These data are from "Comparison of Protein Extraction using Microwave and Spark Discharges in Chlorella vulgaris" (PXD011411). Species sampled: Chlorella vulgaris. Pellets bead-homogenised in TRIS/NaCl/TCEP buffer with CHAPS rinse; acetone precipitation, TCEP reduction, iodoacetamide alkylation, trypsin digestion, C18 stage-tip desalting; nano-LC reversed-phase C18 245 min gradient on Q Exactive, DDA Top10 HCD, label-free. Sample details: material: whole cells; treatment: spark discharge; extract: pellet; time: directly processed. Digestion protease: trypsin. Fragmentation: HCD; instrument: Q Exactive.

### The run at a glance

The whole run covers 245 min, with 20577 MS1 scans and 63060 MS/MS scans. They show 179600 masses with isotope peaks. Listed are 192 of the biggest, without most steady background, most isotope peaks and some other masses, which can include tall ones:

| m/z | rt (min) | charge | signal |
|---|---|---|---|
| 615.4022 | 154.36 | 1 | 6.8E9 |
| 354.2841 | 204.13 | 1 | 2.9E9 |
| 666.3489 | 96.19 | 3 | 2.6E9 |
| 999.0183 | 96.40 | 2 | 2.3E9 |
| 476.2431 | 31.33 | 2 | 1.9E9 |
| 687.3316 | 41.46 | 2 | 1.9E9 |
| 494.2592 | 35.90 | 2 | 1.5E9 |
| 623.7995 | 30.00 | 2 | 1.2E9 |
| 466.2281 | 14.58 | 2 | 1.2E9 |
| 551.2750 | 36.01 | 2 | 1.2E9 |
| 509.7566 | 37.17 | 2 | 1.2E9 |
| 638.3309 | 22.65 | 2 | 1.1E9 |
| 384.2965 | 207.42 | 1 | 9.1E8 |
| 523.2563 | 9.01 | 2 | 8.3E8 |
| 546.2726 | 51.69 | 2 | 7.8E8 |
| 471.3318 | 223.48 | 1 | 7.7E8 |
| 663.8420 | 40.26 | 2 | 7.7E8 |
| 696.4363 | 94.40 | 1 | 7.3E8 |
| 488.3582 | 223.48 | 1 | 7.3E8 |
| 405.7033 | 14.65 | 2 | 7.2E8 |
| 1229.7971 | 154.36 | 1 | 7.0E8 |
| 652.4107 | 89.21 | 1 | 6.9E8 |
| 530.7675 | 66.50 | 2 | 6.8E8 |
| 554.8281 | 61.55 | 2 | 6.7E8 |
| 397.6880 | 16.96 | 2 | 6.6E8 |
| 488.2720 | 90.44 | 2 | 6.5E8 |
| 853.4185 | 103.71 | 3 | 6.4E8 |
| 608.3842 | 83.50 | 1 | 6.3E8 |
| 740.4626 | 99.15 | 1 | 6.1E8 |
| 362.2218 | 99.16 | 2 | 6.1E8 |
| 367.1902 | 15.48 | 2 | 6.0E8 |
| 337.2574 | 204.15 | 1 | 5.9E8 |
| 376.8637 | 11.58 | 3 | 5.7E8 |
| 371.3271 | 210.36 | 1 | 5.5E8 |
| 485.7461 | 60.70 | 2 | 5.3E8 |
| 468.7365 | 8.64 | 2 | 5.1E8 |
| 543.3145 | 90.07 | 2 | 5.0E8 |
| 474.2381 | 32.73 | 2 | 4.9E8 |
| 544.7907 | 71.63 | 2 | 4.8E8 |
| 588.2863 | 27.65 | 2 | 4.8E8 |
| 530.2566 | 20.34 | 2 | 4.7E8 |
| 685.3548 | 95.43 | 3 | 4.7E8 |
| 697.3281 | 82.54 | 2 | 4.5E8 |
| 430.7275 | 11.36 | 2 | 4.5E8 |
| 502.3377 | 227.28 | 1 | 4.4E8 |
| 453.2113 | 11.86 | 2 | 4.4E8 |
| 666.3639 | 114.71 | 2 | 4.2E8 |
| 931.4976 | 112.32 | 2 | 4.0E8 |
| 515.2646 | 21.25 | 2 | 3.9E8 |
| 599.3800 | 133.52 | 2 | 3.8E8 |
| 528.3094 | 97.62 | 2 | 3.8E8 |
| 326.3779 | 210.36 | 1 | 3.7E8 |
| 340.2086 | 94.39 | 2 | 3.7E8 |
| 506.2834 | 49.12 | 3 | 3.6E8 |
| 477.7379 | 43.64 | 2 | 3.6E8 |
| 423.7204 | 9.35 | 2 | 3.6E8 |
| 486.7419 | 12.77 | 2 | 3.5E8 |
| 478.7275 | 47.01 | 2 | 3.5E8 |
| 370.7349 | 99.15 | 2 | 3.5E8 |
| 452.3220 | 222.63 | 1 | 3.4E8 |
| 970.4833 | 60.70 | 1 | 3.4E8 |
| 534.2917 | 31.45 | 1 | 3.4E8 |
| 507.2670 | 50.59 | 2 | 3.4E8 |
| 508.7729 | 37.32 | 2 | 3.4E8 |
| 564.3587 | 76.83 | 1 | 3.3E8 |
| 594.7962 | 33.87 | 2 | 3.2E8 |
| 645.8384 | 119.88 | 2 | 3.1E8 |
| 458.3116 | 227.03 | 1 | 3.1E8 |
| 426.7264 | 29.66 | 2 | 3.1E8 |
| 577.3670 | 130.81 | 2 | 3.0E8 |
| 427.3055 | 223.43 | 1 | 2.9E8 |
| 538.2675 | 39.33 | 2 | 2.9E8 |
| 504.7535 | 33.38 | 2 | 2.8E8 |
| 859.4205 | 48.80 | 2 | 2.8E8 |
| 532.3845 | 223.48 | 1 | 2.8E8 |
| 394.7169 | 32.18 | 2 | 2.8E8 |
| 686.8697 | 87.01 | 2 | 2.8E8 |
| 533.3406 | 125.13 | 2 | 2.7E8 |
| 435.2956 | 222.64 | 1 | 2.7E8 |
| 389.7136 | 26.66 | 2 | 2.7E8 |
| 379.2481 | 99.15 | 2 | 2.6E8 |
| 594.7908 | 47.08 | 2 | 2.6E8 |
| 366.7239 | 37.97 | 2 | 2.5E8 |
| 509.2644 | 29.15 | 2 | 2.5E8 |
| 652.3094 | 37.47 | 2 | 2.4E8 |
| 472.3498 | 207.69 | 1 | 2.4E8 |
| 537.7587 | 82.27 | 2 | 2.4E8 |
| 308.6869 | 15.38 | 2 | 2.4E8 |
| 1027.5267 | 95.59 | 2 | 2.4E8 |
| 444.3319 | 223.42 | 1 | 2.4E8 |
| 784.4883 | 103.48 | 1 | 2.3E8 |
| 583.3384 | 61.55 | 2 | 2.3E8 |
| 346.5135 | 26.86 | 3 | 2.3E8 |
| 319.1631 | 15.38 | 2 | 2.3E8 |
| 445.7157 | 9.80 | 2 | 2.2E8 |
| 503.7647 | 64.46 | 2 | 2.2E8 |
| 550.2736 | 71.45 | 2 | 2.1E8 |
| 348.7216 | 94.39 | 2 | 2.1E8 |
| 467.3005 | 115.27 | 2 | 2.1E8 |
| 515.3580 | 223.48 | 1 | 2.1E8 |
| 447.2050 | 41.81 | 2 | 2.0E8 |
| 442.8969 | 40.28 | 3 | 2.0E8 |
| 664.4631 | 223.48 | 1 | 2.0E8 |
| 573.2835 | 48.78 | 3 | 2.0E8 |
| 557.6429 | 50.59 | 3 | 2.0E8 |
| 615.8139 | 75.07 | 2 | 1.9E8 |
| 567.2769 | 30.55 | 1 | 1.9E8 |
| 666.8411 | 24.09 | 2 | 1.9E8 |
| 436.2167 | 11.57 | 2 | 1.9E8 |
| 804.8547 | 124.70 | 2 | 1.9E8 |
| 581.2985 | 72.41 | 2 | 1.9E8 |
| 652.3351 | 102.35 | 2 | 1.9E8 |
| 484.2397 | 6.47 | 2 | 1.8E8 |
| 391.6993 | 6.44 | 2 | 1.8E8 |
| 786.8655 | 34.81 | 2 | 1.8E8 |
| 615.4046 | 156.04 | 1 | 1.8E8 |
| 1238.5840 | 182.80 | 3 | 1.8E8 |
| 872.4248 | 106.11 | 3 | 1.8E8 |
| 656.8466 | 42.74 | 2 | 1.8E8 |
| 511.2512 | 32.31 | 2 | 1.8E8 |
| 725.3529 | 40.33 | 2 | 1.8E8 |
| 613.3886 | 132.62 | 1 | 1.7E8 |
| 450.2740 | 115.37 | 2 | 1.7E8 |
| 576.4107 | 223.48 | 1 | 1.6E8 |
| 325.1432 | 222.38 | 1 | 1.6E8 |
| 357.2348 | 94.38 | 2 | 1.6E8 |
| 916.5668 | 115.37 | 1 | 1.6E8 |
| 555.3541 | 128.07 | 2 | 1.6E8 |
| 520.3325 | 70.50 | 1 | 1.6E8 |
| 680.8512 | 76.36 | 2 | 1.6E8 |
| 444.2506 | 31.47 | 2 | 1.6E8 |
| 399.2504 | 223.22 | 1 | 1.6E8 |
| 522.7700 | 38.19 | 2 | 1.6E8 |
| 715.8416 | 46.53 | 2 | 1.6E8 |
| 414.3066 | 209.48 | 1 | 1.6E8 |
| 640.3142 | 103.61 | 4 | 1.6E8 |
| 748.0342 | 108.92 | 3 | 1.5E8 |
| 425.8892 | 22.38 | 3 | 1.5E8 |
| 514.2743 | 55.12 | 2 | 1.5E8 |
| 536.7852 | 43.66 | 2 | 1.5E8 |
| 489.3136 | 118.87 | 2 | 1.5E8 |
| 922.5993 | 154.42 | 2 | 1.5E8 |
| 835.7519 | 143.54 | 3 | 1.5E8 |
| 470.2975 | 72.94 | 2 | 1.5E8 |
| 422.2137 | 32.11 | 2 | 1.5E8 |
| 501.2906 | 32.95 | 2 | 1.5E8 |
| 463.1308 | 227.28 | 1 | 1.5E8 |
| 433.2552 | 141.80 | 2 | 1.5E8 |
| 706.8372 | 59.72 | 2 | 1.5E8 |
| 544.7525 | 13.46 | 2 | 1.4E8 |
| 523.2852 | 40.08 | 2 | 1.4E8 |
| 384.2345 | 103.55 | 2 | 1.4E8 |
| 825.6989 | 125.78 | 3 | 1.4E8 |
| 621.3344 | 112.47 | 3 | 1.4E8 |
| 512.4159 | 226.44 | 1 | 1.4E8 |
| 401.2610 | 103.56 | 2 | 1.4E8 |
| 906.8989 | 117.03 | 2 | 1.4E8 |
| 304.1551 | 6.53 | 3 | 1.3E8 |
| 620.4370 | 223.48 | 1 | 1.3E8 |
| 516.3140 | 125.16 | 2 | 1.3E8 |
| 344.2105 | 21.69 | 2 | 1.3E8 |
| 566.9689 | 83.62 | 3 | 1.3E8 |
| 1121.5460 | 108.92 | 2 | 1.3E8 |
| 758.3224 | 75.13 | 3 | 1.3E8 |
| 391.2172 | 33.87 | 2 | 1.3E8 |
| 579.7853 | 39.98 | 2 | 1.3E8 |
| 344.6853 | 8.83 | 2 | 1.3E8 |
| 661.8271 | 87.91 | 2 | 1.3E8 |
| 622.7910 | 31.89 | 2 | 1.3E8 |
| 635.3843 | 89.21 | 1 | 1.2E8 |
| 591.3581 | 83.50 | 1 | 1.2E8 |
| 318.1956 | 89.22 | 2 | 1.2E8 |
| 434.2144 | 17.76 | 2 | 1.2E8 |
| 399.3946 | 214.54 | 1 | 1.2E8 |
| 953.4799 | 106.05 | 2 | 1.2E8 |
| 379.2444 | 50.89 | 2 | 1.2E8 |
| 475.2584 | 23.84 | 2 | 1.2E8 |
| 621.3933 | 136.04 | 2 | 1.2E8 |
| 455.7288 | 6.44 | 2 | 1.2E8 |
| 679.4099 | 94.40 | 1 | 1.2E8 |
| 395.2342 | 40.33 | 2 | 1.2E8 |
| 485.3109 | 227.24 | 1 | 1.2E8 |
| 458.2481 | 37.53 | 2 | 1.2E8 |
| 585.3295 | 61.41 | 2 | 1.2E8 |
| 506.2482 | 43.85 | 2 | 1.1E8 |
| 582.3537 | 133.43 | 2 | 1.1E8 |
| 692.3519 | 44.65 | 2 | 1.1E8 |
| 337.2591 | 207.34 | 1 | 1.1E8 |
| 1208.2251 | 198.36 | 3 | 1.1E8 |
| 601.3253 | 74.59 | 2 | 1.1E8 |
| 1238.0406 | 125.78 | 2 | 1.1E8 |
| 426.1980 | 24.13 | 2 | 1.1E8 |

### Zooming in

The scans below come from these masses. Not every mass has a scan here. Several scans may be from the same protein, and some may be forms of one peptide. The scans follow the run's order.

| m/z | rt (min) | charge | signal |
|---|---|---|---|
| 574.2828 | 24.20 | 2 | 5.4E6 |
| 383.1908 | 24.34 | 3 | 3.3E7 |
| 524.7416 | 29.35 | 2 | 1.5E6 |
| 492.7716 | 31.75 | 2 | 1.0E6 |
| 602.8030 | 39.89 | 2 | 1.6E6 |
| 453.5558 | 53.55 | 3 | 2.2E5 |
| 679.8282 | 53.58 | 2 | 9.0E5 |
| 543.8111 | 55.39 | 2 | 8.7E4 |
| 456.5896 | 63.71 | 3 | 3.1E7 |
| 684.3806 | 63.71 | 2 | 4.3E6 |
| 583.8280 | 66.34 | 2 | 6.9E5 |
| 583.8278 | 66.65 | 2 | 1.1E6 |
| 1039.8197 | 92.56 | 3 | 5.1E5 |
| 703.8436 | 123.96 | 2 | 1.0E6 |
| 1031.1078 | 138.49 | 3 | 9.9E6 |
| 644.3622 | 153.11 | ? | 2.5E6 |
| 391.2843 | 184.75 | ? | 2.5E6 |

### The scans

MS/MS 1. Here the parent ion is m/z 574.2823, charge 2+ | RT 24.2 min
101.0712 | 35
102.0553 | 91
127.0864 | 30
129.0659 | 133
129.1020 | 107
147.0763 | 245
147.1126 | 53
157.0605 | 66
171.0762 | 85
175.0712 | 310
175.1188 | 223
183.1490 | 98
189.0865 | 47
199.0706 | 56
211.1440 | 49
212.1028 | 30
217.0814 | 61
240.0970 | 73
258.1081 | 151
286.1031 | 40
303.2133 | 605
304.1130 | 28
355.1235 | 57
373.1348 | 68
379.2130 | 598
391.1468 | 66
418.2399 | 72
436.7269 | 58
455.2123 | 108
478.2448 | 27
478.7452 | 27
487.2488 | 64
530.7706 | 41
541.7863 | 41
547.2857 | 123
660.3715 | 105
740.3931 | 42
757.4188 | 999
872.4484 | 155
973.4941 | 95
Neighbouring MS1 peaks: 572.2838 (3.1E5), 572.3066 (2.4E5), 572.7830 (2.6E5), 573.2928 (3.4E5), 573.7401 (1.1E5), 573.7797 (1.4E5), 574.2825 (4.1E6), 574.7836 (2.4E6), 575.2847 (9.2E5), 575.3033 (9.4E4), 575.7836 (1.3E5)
Putative peptide: SSTDPLEDKR (99%)
Source protein: CP12 domain-containing protein (D9Q98_003422, A0A9D4TT36)
What each peak is: imm E 102.0553, a2 147.0763, b2-18 157.0605, internal-ST-18 171.0762, b2 175.0712, y1 175.1188, internal-PL-28 183.1490, internal-ST 189.0865, internal-TD-18 199.0706, internal-PL 211.1440, internal-TD 217.0814, b3-18 258.1081, internal-STD-18 286.1031, y2 303.2133, internal-STD 304.1130, b4-18 373.1348, y6^2 379.2130, b4 391.1468, y3 418.2399, y7^2 436.7269, internal-DPLE 455.2123, y8-18^2 478.2448, y8-18^2 13C 478.7452, y8^2 487.2488, y9^2 530.7706, y4 547.2857, y5 660.3715, y6-17 740.3931, y6 757.4188, y7 872.4484, y8 973.4941

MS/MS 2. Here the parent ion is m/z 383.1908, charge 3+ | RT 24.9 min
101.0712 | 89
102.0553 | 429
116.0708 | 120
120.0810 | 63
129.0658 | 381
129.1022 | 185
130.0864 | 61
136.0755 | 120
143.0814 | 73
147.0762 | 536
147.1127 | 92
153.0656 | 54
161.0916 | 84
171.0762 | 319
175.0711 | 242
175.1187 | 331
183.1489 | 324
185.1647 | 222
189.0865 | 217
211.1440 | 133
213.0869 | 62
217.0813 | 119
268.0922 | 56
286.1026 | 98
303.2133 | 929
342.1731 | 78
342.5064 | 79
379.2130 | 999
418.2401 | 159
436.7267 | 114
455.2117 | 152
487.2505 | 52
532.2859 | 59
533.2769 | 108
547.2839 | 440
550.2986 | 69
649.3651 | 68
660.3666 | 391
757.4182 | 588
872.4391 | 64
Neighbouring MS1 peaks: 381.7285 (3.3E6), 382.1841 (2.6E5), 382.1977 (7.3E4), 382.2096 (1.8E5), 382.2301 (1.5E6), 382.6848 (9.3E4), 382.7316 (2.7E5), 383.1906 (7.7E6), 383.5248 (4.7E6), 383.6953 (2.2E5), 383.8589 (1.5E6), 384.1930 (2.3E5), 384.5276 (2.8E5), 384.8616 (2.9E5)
The same neutral mass as scan 1, at another charge. Recurring here: scan 1's y3, y4, y5, y6, y6^2, y7, y7^2 and y8^2.
Putative peptide: SSTDPLEDKR (99%)
Source protein: CP12 domain-containing protein (D9Q98_003422, A0A9D4TT36)
What each peak is: imm E 102.0553, a2 147.0762, internal-ST-28 161.0916, internal-ST-18 171.0762, b2 175.0711, y1 175.1187, internal-PL-28 183.1489, internal-ST 189.0865, internal-PL 211.1440, internal-DP 213.0869, internal-TD 217.0813, y2 303.2133, y6^2 379.2130, y3 418.2401, y7^2 436.7267, internal-DPLE 455.2117, y8^2 487.2505, y4 547.2839, y5 660.3666, y6 757.4182, y7 872.4391

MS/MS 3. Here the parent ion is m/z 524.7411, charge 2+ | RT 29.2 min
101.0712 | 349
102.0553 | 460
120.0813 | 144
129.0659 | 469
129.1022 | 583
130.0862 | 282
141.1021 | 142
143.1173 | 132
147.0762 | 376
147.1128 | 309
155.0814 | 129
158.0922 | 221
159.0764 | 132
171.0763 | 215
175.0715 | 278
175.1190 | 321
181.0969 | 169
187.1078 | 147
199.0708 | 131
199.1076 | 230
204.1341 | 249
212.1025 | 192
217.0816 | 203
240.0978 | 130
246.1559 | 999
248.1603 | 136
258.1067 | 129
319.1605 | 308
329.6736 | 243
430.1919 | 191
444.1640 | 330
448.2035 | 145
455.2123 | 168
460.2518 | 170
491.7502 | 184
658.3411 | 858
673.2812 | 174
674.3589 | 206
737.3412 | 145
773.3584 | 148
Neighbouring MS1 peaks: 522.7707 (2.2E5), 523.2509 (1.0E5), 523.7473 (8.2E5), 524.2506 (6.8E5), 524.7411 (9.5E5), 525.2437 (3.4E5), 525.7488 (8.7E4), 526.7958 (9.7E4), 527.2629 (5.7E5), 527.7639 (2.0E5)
Compared with scan 1, the neutral mass is about 99.08 Da lighter. Recurring here: scan 1's b2. Moved by the same mass, divided by the ion's charge: scan 1's y3 to 319.1605 (y2 here), y4 to 448.2035 (y3 here), y6 to 658.3411 (y5 here), y6^2 to 329.6736 (y5^2 here).
Putative peptide: SSTDPLED(+57.02)K (70%)
Source protein: CP12 domain-containing protein (D9Q98_003422, A0A9D4TT36), if the peptide is right
What each peak is: imm E 102.0553, y1-18 129.1022, y1-17 130.0862, a2 147.0762, y1 147.1128, b2 175.0715, b3-18 258.1067, y2 319.1605, y5^2 329.6736, y3-18 430.1919, y3 448.2035, internal-DPLE 455.2123, y5 658.3411

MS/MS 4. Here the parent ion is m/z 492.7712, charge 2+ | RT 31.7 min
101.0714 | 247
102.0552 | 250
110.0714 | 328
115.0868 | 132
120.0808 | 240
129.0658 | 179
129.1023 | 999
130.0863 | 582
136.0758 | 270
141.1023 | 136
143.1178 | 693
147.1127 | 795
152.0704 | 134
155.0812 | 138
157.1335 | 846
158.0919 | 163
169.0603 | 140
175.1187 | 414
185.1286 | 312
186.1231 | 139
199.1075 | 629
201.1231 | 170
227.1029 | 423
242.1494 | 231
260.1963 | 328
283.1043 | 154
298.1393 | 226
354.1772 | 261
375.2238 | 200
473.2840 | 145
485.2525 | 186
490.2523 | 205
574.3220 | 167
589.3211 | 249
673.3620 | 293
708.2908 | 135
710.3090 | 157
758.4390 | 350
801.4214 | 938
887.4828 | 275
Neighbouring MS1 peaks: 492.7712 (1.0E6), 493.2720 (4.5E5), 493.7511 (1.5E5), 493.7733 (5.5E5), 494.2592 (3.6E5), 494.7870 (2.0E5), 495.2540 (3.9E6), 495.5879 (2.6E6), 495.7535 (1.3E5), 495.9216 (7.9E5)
Putative peptide: PEAIEQAVK (99%)
Source protein: CP12 domain-containing protein (D9Q98_003422, A0A9D4TT36)
What each peak is: imm Q 101.0714, imm E 102.0552, y1-18 129.1023, y1-17 130.0863, y1 147.1127, a2 199.1075, b2 227.1029, b3 298.1393, y5 574.3220, y7 758.4390, y8 887.4828

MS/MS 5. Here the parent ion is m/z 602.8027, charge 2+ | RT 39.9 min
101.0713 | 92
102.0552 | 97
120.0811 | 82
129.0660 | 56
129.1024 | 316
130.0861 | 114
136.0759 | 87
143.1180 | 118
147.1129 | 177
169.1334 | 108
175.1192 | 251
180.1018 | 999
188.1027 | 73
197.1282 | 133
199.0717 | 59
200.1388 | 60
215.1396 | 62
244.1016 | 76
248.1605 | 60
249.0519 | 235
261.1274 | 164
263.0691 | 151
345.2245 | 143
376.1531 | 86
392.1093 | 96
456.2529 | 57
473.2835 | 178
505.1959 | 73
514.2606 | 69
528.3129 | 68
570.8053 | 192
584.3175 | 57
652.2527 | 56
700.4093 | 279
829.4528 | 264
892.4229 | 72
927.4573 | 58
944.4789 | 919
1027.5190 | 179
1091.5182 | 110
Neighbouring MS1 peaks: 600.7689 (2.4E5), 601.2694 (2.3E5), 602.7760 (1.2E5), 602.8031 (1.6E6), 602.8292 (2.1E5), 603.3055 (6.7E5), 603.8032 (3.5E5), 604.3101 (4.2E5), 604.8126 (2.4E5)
Putative peptide: IM(+15.99)DEVQQGLR (99%)
Source protein: alanine--glyoxylate transaminase (D9Q98_005786, A0A9D4TMI7)
What each peak is: imm Q 101.0713, imm E 102.0552, y1 175.1192, b2-64 197.1282, b2 261.1274, internal-M(+15.99)D 263.0691, y3 345.2245, b3 376.1531, internal-M(+15.99)DE 392.1093, y4-17 456.2529, y4 473.2835, b4 505.1959, p-64^2 570.8053, y5-17 584.3175, y6 700.4093, y7 829.4528, y8-17 927.4573, y8 944.4789, y9-64 1027.5190, y9 1091.5182

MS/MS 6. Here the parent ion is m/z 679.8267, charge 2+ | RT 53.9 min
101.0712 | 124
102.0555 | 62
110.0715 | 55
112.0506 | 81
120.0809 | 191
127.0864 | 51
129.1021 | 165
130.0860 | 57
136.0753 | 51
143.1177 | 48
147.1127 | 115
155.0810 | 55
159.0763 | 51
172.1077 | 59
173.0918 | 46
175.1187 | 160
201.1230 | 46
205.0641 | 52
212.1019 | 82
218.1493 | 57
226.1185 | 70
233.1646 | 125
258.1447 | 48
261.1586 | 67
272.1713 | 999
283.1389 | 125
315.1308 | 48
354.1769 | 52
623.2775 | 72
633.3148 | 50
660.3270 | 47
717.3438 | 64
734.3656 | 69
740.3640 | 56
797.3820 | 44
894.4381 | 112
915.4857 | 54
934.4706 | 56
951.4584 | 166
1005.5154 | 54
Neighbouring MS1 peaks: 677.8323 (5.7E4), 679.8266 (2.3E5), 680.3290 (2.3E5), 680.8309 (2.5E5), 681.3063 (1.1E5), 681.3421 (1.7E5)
Putative peptide: FLM(+15.99)GPGPANADPR (90%)
Source protein: alanine--glyoxylate transaminase (D9Q98_005786, A0A9D4TMI7)
What each peak is: imm F 120.0809, internal-GP-28 127.0864, internal-GP 155.0810, y1 175.1187, internal-M(+15.99)G 205.0641, internal-GPG 212.1019, internal-GPA 226.1185, a2 233.1646, b2 261.1586, y2 272.1713, internal-PAN 283.1389, internal-PANA 354.1769, y7 740.3640, y8 797.3820, y9 894.4381, y10 951.4584

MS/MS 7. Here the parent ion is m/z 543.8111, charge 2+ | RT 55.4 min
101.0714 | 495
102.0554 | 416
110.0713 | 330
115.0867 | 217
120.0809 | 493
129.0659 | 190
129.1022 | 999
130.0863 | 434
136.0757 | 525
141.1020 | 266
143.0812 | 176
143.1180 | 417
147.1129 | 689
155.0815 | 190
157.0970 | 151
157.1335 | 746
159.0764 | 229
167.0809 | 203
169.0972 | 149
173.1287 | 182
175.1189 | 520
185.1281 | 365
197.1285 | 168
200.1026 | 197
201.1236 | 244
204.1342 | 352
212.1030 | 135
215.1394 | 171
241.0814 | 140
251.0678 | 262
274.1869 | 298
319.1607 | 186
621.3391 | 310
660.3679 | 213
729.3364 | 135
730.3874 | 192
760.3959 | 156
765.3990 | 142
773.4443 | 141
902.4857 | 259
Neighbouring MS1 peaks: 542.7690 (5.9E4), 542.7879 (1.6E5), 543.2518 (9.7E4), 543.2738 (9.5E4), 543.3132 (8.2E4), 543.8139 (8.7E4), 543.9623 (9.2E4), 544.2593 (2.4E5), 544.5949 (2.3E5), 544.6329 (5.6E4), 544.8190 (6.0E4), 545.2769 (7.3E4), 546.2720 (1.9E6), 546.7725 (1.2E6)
Putative peptide: IAELEREVK (50%); AIELSAQGGIK (25%)
The fragments do not clearly separate these candidates.
What each peak is under the best match: imm E 102.0554, y1-18 129.1022, y1-17 130.0863, y1 147.1129, a2 157.1335, b2 185.1281, y5 660.3679, y6 773.4443, y7 902.4857

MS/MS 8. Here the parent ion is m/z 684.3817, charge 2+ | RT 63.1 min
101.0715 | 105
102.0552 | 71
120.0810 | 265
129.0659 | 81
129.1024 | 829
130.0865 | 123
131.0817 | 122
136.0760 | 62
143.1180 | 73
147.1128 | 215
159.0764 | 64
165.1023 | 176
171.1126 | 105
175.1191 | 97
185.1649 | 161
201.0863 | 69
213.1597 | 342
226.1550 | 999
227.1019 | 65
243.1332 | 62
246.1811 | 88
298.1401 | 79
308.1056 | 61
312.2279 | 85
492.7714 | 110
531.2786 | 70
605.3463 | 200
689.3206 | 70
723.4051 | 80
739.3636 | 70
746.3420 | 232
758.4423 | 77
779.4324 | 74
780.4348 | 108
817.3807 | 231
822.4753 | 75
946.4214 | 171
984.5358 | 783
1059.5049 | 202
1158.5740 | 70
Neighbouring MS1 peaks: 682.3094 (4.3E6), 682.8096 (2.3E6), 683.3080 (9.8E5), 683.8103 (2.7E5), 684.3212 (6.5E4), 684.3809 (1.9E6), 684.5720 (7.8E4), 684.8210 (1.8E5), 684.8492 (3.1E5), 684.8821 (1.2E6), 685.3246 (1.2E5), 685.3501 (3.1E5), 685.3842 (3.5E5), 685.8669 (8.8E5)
Putative peptide: SAPKPEAIEQAVK (90%)
Source protein: CP12 domain-containing protein (D9Q98_003422, A0A9D4TT36)
What each peak is: imm Q 101.0715, imm E 102.0552, y1-18 129.1024, y1-17 130.0865, a2 131.0817, y1 147.1128, b2 159.0764, y2 246.1811, internal-PEA 298.1401, y9^2 492.7714, y11^2 605.3463, y7 758.4423, y9 984.5358

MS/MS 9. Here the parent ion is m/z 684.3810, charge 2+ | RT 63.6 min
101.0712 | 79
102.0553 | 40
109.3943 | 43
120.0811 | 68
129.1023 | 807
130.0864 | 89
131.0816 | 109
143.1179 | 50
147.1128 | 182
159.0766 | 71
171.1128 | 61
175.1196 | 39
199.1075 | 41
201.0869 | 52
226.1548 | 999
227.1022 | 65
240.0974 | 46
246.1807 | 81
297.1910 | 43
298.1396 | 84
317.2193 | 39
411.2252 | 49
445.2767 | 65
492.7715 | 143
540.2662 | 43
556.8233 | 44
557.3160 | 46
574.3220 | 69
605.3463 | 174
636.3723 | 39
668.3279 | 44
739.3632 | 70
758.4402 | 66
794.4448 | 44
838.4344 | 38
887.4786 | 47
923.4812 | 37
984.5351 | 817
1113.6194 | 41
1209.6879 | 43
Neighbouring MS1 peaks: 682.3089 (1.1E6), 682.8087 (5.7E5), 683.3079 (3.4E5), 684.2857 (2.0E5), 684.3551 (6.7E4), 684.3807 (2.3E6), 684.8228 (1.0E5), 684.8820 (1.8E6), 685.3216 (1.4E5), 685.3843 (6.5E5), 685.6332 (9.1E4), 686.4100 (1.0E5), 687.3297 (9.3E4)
The same precursor as scan 8. Shared peaks include that scan's b2, y1, y2, y7, y9, y9^2 and y11^2.
Putative peptide: SAPKPEAIEQAVK (99%)
Source protein: CP12 domain-containing protein (D9Q98_003422, A0A9D4TT36)
What each peak is: imm Q 101.0712, imm E 102.0553, y1-18 129.1023, y1-17 130.0864, a2 131.0816, internal-AV-28 143.1179, y1 147.1128, b2 159.0766, internal-AV 171.1128, internal-PE-28 199.1075, internal-EA 201.0869, internal-PK 226.1548, internal-PE 227.1022, y2 246.1807, internal-APK 297.1910, internal-PEA 298.1396, y3 317.2193, internal-PEAI 411.2252, y4 445.2767, y9^2 492.7715, internal-PEAIE 540.2662, y10^2 556.8233, y5 574.3220, y11^2 605.3463, internal-PKPEAI 636.3723, internal-PEAIEQ 668.3279, y7 758.4402, b8 794.4448, y8 887.4786, b9 923.4812, y9 984.5351, y11 1209.6879

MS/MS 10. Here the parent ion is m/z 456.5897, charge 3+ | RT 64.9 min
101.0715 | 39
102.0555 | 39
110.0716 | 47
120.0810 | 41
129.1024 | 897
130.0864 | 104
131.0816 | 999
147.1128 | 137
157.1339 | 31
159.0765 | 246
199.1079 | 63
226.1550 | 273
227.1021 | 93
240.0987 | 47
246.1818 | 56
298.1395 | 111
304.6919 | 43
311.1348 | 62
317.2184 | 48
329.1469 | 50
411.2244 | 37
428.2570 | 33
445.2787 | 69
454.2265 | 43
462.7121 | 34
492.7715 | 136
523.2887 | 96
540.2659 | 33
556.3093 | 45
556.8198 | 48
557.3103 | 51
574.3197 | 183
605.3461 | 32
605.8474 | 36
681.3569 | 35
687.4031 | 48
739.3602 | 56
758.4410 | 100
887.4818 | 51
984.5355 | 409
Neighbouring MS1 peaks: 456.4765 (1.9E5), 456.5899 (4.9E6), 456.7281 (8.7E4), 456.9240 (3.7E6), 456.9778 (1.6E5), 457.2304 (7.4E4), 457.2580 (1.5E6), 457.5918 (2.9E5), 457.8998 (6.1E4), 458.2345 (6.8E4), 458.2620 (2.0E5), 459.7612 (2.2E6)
The same neutral mass as scan 9, at another charge. The peaks in common include that scan's y4, y5, y7, y8, y9, y9^2, y10^2 and y11^2.
Putative peptide: SAPKPEAIEQAVK (99%)
Source protein: CP12 domain-containing protein (D9Q98_003422, A0A9D4TT36)
What each peak is: imm Q 101.0715, imm E 102.0555, y1-18 129.1024, y1-17 130.0864, a2 131.0816, y1 147.1128, b2 159.0765, internal-PE-28 199.1079, internal-PK 226.1550, internal-PE 227.1021, y2 246.1818, internal-PEA 298.1395, internal-EQA-18 311.1348, y3 317.2184, internal-EQA 329.1469, internal-PEAI 411.2244, y4 445.2787, y9^2 492.7715, internal-PKPEA 523.2887, internal-PEAIE 540.2659, y5-18 556.3093, y10^2 556.8198, y5 574.3197, y11^2 605.3461, y11^2 13C 605.8474, b7 681.3569, y6 687.4031, y7 758.4410, y8 887.4818, y9 984.5355

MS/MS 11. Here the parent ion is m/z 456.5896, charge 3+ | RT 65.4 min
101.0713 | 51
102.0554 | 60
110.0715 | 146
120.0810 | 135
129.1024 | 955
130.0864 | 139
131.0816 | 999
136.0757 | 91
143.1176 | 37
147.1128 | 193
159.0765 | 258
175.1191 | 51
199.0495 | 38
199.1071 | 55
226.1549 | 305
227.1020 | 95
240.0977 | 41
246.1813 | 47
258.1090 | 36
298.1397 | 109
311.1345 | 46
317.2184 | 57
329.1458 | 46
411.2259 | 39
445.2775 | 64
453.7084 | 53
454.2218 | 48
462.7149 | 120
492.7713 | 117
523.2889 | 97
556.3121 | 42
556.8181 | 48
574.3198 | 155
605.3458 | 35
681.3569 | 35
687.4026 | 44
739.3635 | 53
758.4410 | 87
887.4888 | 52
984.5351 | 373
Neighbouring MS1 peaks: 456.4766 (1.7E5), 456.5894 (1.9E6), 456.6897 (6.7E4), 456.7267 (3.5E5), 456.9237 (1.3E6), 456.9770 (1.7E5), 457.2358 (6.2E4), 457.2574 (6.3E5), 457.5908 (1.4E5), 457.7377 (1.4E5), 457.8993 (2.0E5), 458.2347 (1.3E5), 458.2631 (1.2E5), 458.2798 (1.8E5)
The same precursor as scan 10. Shared peaks include scan 10's y5, y6, y7, y8, y9, y9^2, y10^2 and y11^2.
Putative peptide: SAPKPEAIEQAVK (99%)
Source protein: CP12 domain-containing protein (D9Q98_003422, A0A9D4TT36)
What each peak is: imm Q 101.0713, imm E 102.0554, y1-18 129.1024, y1-17 130.0864, a2 131.0816, y1 147.1128, b2 159.0765, internal-PE-28 199.1071, internal-PK 226.1549, internal-PE 227.1020, internal-EQ-18 240.0977, y2 246.1813, internal-EQ 258.1090, internal-PEA 298.1397, internal-EQA-18 311.1345, y3 317.2184, internal-EQA 329.1458, internal-PEAI 411.2259, y4 445.2775, y9^2 492.7713, internal-PKPEA 523.2889, y5-18 556.3121, y10^2 556.8181, y5 574.3198, y11^2 605.3458, b7 681.3569, y6 687.4026, y7 758.4410, y8 887.4888, y9 984.5351

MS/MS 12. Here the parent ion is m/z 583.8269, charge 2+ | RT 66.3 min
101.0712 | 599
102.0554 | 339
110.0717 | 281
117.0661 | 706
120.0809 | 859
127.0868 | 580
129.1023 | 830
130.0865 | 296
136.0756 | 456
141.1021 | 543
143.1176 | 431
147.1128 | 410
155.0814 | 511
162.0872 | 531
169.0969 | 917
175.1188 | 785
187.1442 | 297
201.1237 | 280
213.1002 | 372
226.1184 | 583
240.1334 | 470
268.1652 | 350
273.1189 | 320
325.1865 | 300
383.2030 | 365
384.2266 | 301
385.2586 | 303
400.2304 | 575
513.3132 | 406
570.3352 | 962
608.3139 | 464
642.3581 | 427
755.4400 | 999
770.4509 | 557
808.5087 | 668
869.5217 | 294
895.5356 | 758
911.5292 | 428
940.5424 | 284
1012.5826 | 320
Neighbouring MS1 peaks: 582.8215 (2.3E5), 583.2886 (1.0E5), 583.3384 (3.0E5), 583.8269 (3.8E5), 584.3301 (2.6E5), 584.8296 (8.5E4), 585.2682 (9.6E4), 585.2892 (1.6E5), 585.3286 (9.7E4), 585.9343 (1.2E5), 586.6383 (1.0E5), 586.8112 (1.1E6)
Putative peptide: GPTGVLEIPQR (90%)
Source protein: alanine--glyoxylate transaminase (D9Q98_005786, A0A9D4TMI7)
What each peak is: imm Q 101.0712, imm E 102.0554, a2 127.0868, b2 155.0814, y1 175.1188, y3-17 383.2030, y3 400.2304, y4 513.3132, y5 642.3581, y6 755.4400, y8 911.5292, y9 1012.5826

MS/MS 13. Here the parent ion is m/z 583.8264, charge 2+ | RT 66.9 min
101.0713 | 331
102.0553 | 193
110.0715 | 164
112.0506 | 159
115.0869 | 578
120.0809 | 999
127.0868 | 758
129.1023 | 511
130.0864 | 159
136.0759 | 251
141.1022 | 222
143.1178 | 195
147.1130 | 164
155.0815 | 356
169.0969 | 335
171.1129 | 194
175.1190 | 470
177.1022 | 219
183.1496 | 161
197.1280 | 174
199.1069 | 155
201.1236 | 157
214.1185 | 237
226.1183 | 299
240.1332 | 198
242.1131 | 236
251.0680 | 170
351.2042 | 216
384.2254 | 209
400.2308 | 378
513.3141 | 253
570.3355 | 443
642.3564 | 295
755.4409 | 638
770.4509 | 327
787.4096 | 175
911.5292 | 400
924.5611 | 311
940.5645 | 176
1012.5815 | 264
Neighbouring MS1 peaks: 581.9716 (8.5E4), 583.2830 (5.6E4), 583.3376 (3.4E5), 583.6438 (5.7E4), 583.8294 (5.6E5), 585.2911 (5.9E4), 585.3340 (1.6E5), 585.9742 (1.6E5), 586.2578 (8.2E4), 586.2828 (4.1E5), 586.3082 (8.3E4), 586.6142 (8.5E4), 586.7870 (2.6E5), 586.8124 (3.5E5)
Same precursor as scan 12. The peaks in common include that scan's b2, y1, y3, y4, y5, y6, y8 and y9.
Putative peptide: GPTGVLEIPQR (90%)
Source protein: alanine--glyoxylate transaminase (D9Q98_005786, A0A9D4TMI7)
What each peak is: imm Q 101.0713, imm E 102.0553, a2 127.0868, b2 155.0815, y1 175.1190, y3 400.2308, y4 513.3141, y5 642.3564, y6 755.4409, y8 911.5292, y9 1012.5815

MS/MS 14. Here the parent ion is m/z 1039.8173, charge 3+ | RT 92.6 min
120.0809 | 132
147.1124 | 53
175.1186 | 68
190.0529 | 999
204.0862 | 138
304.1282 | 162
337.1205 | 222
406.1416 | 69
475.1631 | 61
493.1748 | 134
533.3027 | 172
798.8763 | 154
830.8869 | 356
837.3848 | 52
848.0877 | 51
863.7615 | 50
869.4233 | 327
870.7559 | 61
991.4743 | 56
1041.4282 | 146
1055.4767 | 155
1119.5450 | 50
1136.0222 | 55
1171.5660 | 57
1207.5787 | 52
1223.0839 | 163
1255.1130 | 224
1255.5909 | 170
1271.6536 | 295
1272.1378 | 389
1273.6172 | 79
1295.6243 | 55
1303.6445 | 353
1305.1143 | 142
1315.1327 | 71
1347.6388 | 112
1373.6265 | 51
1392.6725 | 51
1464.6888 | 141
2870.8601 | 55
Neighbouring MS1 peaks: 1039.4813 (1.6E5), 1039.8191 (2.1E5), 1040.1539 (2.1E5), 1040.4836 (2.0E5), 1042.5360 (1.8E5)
Putative peptide: unassigned

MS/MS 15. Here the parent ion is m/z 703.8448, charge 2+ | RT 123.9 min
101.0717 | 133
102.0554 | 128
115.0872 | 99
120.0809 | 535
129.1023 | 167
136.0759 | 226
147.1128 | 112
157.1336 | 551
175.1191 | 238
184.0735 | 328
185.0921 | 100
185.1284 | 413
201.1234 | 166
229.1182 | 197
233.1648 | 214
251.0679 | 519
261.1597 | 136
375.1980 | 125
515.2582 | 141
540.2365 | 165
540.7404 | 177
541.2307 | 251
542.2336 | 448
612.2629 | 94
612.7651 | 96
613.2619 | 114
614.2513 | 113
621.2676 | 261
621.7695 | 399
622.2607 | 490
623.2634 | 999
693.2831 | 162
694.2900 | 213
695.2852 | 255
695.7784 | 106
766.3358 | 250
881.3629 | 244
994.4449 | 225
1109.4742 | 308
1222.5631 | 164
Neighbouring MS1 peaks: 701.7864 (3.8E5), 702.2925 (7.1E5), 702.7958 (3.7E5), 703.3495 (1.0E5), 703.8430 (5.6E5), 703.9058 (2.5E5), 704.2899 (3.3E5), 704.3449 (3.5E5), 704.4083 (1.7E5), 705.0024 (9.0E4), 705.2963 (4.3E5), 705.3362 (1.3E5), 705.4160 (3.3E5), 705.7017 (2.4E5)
Putative peptide: ALLDLDFEDAER (99%)
Source protein: Uncharacterized protein (D9Q98_010436, A0A9D4TRS9)
What each peak is: imm E 102.0554, imm F 120.0809, a2 157.1336, y1 175.1191, b2 185.1284, y3 375.1980, y6 766.3358, y7 881.3629, y8 994.4449, y9 1109.4742, y10 1222.5631

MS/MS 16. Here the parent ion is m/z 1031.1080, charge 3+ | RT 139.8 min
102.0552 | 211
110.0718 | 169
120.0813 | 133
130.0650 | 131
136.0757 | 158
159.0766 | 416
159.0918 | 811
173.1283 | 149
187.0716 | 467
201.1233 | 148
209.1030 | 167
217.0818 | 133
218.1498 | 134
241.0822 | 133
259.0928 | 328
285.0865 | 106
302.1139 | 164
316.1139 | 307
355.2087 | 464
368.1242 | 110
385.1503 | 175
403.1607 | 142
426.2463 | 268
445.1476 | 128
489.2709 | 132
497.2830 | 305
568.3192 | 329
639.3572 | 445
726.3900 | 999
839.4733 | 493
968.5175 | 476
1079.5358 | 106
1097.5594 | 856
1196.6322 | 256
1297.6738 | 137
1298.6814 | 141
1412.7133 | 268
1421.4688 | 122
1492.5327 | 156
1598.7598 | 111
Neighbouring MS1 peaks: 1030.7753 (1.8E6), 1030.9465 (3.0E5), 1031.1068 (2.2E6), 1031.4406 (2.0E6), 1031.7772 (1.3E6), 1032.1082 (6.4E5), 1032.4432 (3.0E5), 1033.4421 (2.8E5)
Putative peptide: AEESC(+57.02)AGGATGEC(+57.02)AAAWDTVEELSAAAAHAK (90%)
Source protein: CP12 domain-containing protein (D9Q98_003422, A0A9D4TT36)
What each peak is: imm E 102.0552, imm H 110.0718, internal-TG 159.0766, imm W 159.0918, internal-GE 187.0716, y2-17 201.1233, internal-AH 209.1030, internal-ES 217.0818, y2 218.1498, internal-EE-18 241.0822, internal-EE 259.0928, internal-WD 302.1139, y3 355.2087, internal-WDT-18 385.1503, internal-WDT 403.1607, y4 426.2463, y5 497.2830, y6 568.3192, y7 639.3572, y8 726.3900, y9 839.4733, y10 968.5175, y11 1097.5594, y12 1196.6322, y13 1297.6738, y13 13C 1298.6814, y14 1412.7133

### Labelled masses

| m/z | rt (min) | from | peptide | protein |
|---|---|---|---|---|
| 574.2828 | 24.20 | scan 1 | SSTDPLEDKR | CP12 domain-containing protein (A0A9D4TT36) |
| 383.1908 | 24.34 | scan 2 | SSTDPLEDKR | CP12 domain-containing protein (A0A9D4TT36) |
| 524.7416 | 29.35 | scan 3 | SSTDPLED(+57.02)K (uncertain) | CP12 domain-containing protein (A0A9D4TT36), if the peptide is right |
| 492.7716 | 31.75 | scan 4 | PEAIEQAVK | CP12 domain-containing protein (A0A9D4TT36) |
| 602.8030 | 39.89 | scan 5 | IM(+15.99)DEVQQGLR | alanine--glyoxylate transaminase (A0A9D4TMI7) |
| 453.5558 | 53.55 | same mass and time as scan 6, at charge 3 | FLM(+15.99)GPGPANADPR | alanine--glyoxylate transaminase (A0A9D4TMI7) |
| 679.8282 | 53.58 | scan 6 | FLM(+15.99)GPGPANADPR | alanine--glyoxylate transaminase (A0A9D4TMI7) |
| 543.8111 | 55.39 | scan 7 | IAELEREVK (uncertain) | - |
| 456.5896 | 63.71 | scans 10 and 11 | SAPKPEAIEQAVK | CP12 domain-containing protein (A0A9D4TT36) |
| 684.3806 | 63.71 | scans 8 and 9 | SAPKPEAIEQAVK | CP12 domain-containing protein (A0A9D4TT36) |
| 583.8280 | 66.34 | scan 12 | GPTGVLEIPQR | alanine--glyoxylate transaminase (A0A9D4TMI7) |
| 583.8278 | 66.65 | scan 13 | GPTGVLEIPQR | alanine--glyoxylate transaminase (A0A9D4TMI7) |
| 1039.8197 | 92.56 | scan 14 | unknown | - |
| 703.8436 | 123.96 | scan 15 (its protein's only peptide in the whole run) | ALLDLDFEDAER | Uncharacterized protein (A0A9D4TRS9) (rests on one peptide) |
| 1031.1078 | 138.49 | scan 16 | AEESC(+57.02)AGGATGEC(+57.02)AAAWDTVEELSAAAAHAK | CP12 domain-containing protein (A0A9D4TT36) |
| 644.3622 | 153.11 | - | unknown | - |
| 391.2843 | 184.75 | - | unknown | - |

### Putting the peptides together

- Scans 1, 2, 4, 8, 9, 10, 11 and 16: 4 peptides of CP12 domain-containing protein (D9Q98_003422, A0A9D4TT36). These scans cover residues 34-46, 48-78 and 83-92 of its 111 residues. Scan 3 may belong here too.
- Scans 5, 6, 12 and 13: 3 peptides of alanine--glyoxylate transaminase (D9Q98_005786, A0A9D4TMI7). These scans cover residues 22-45 and 65-74 of its 400 residues.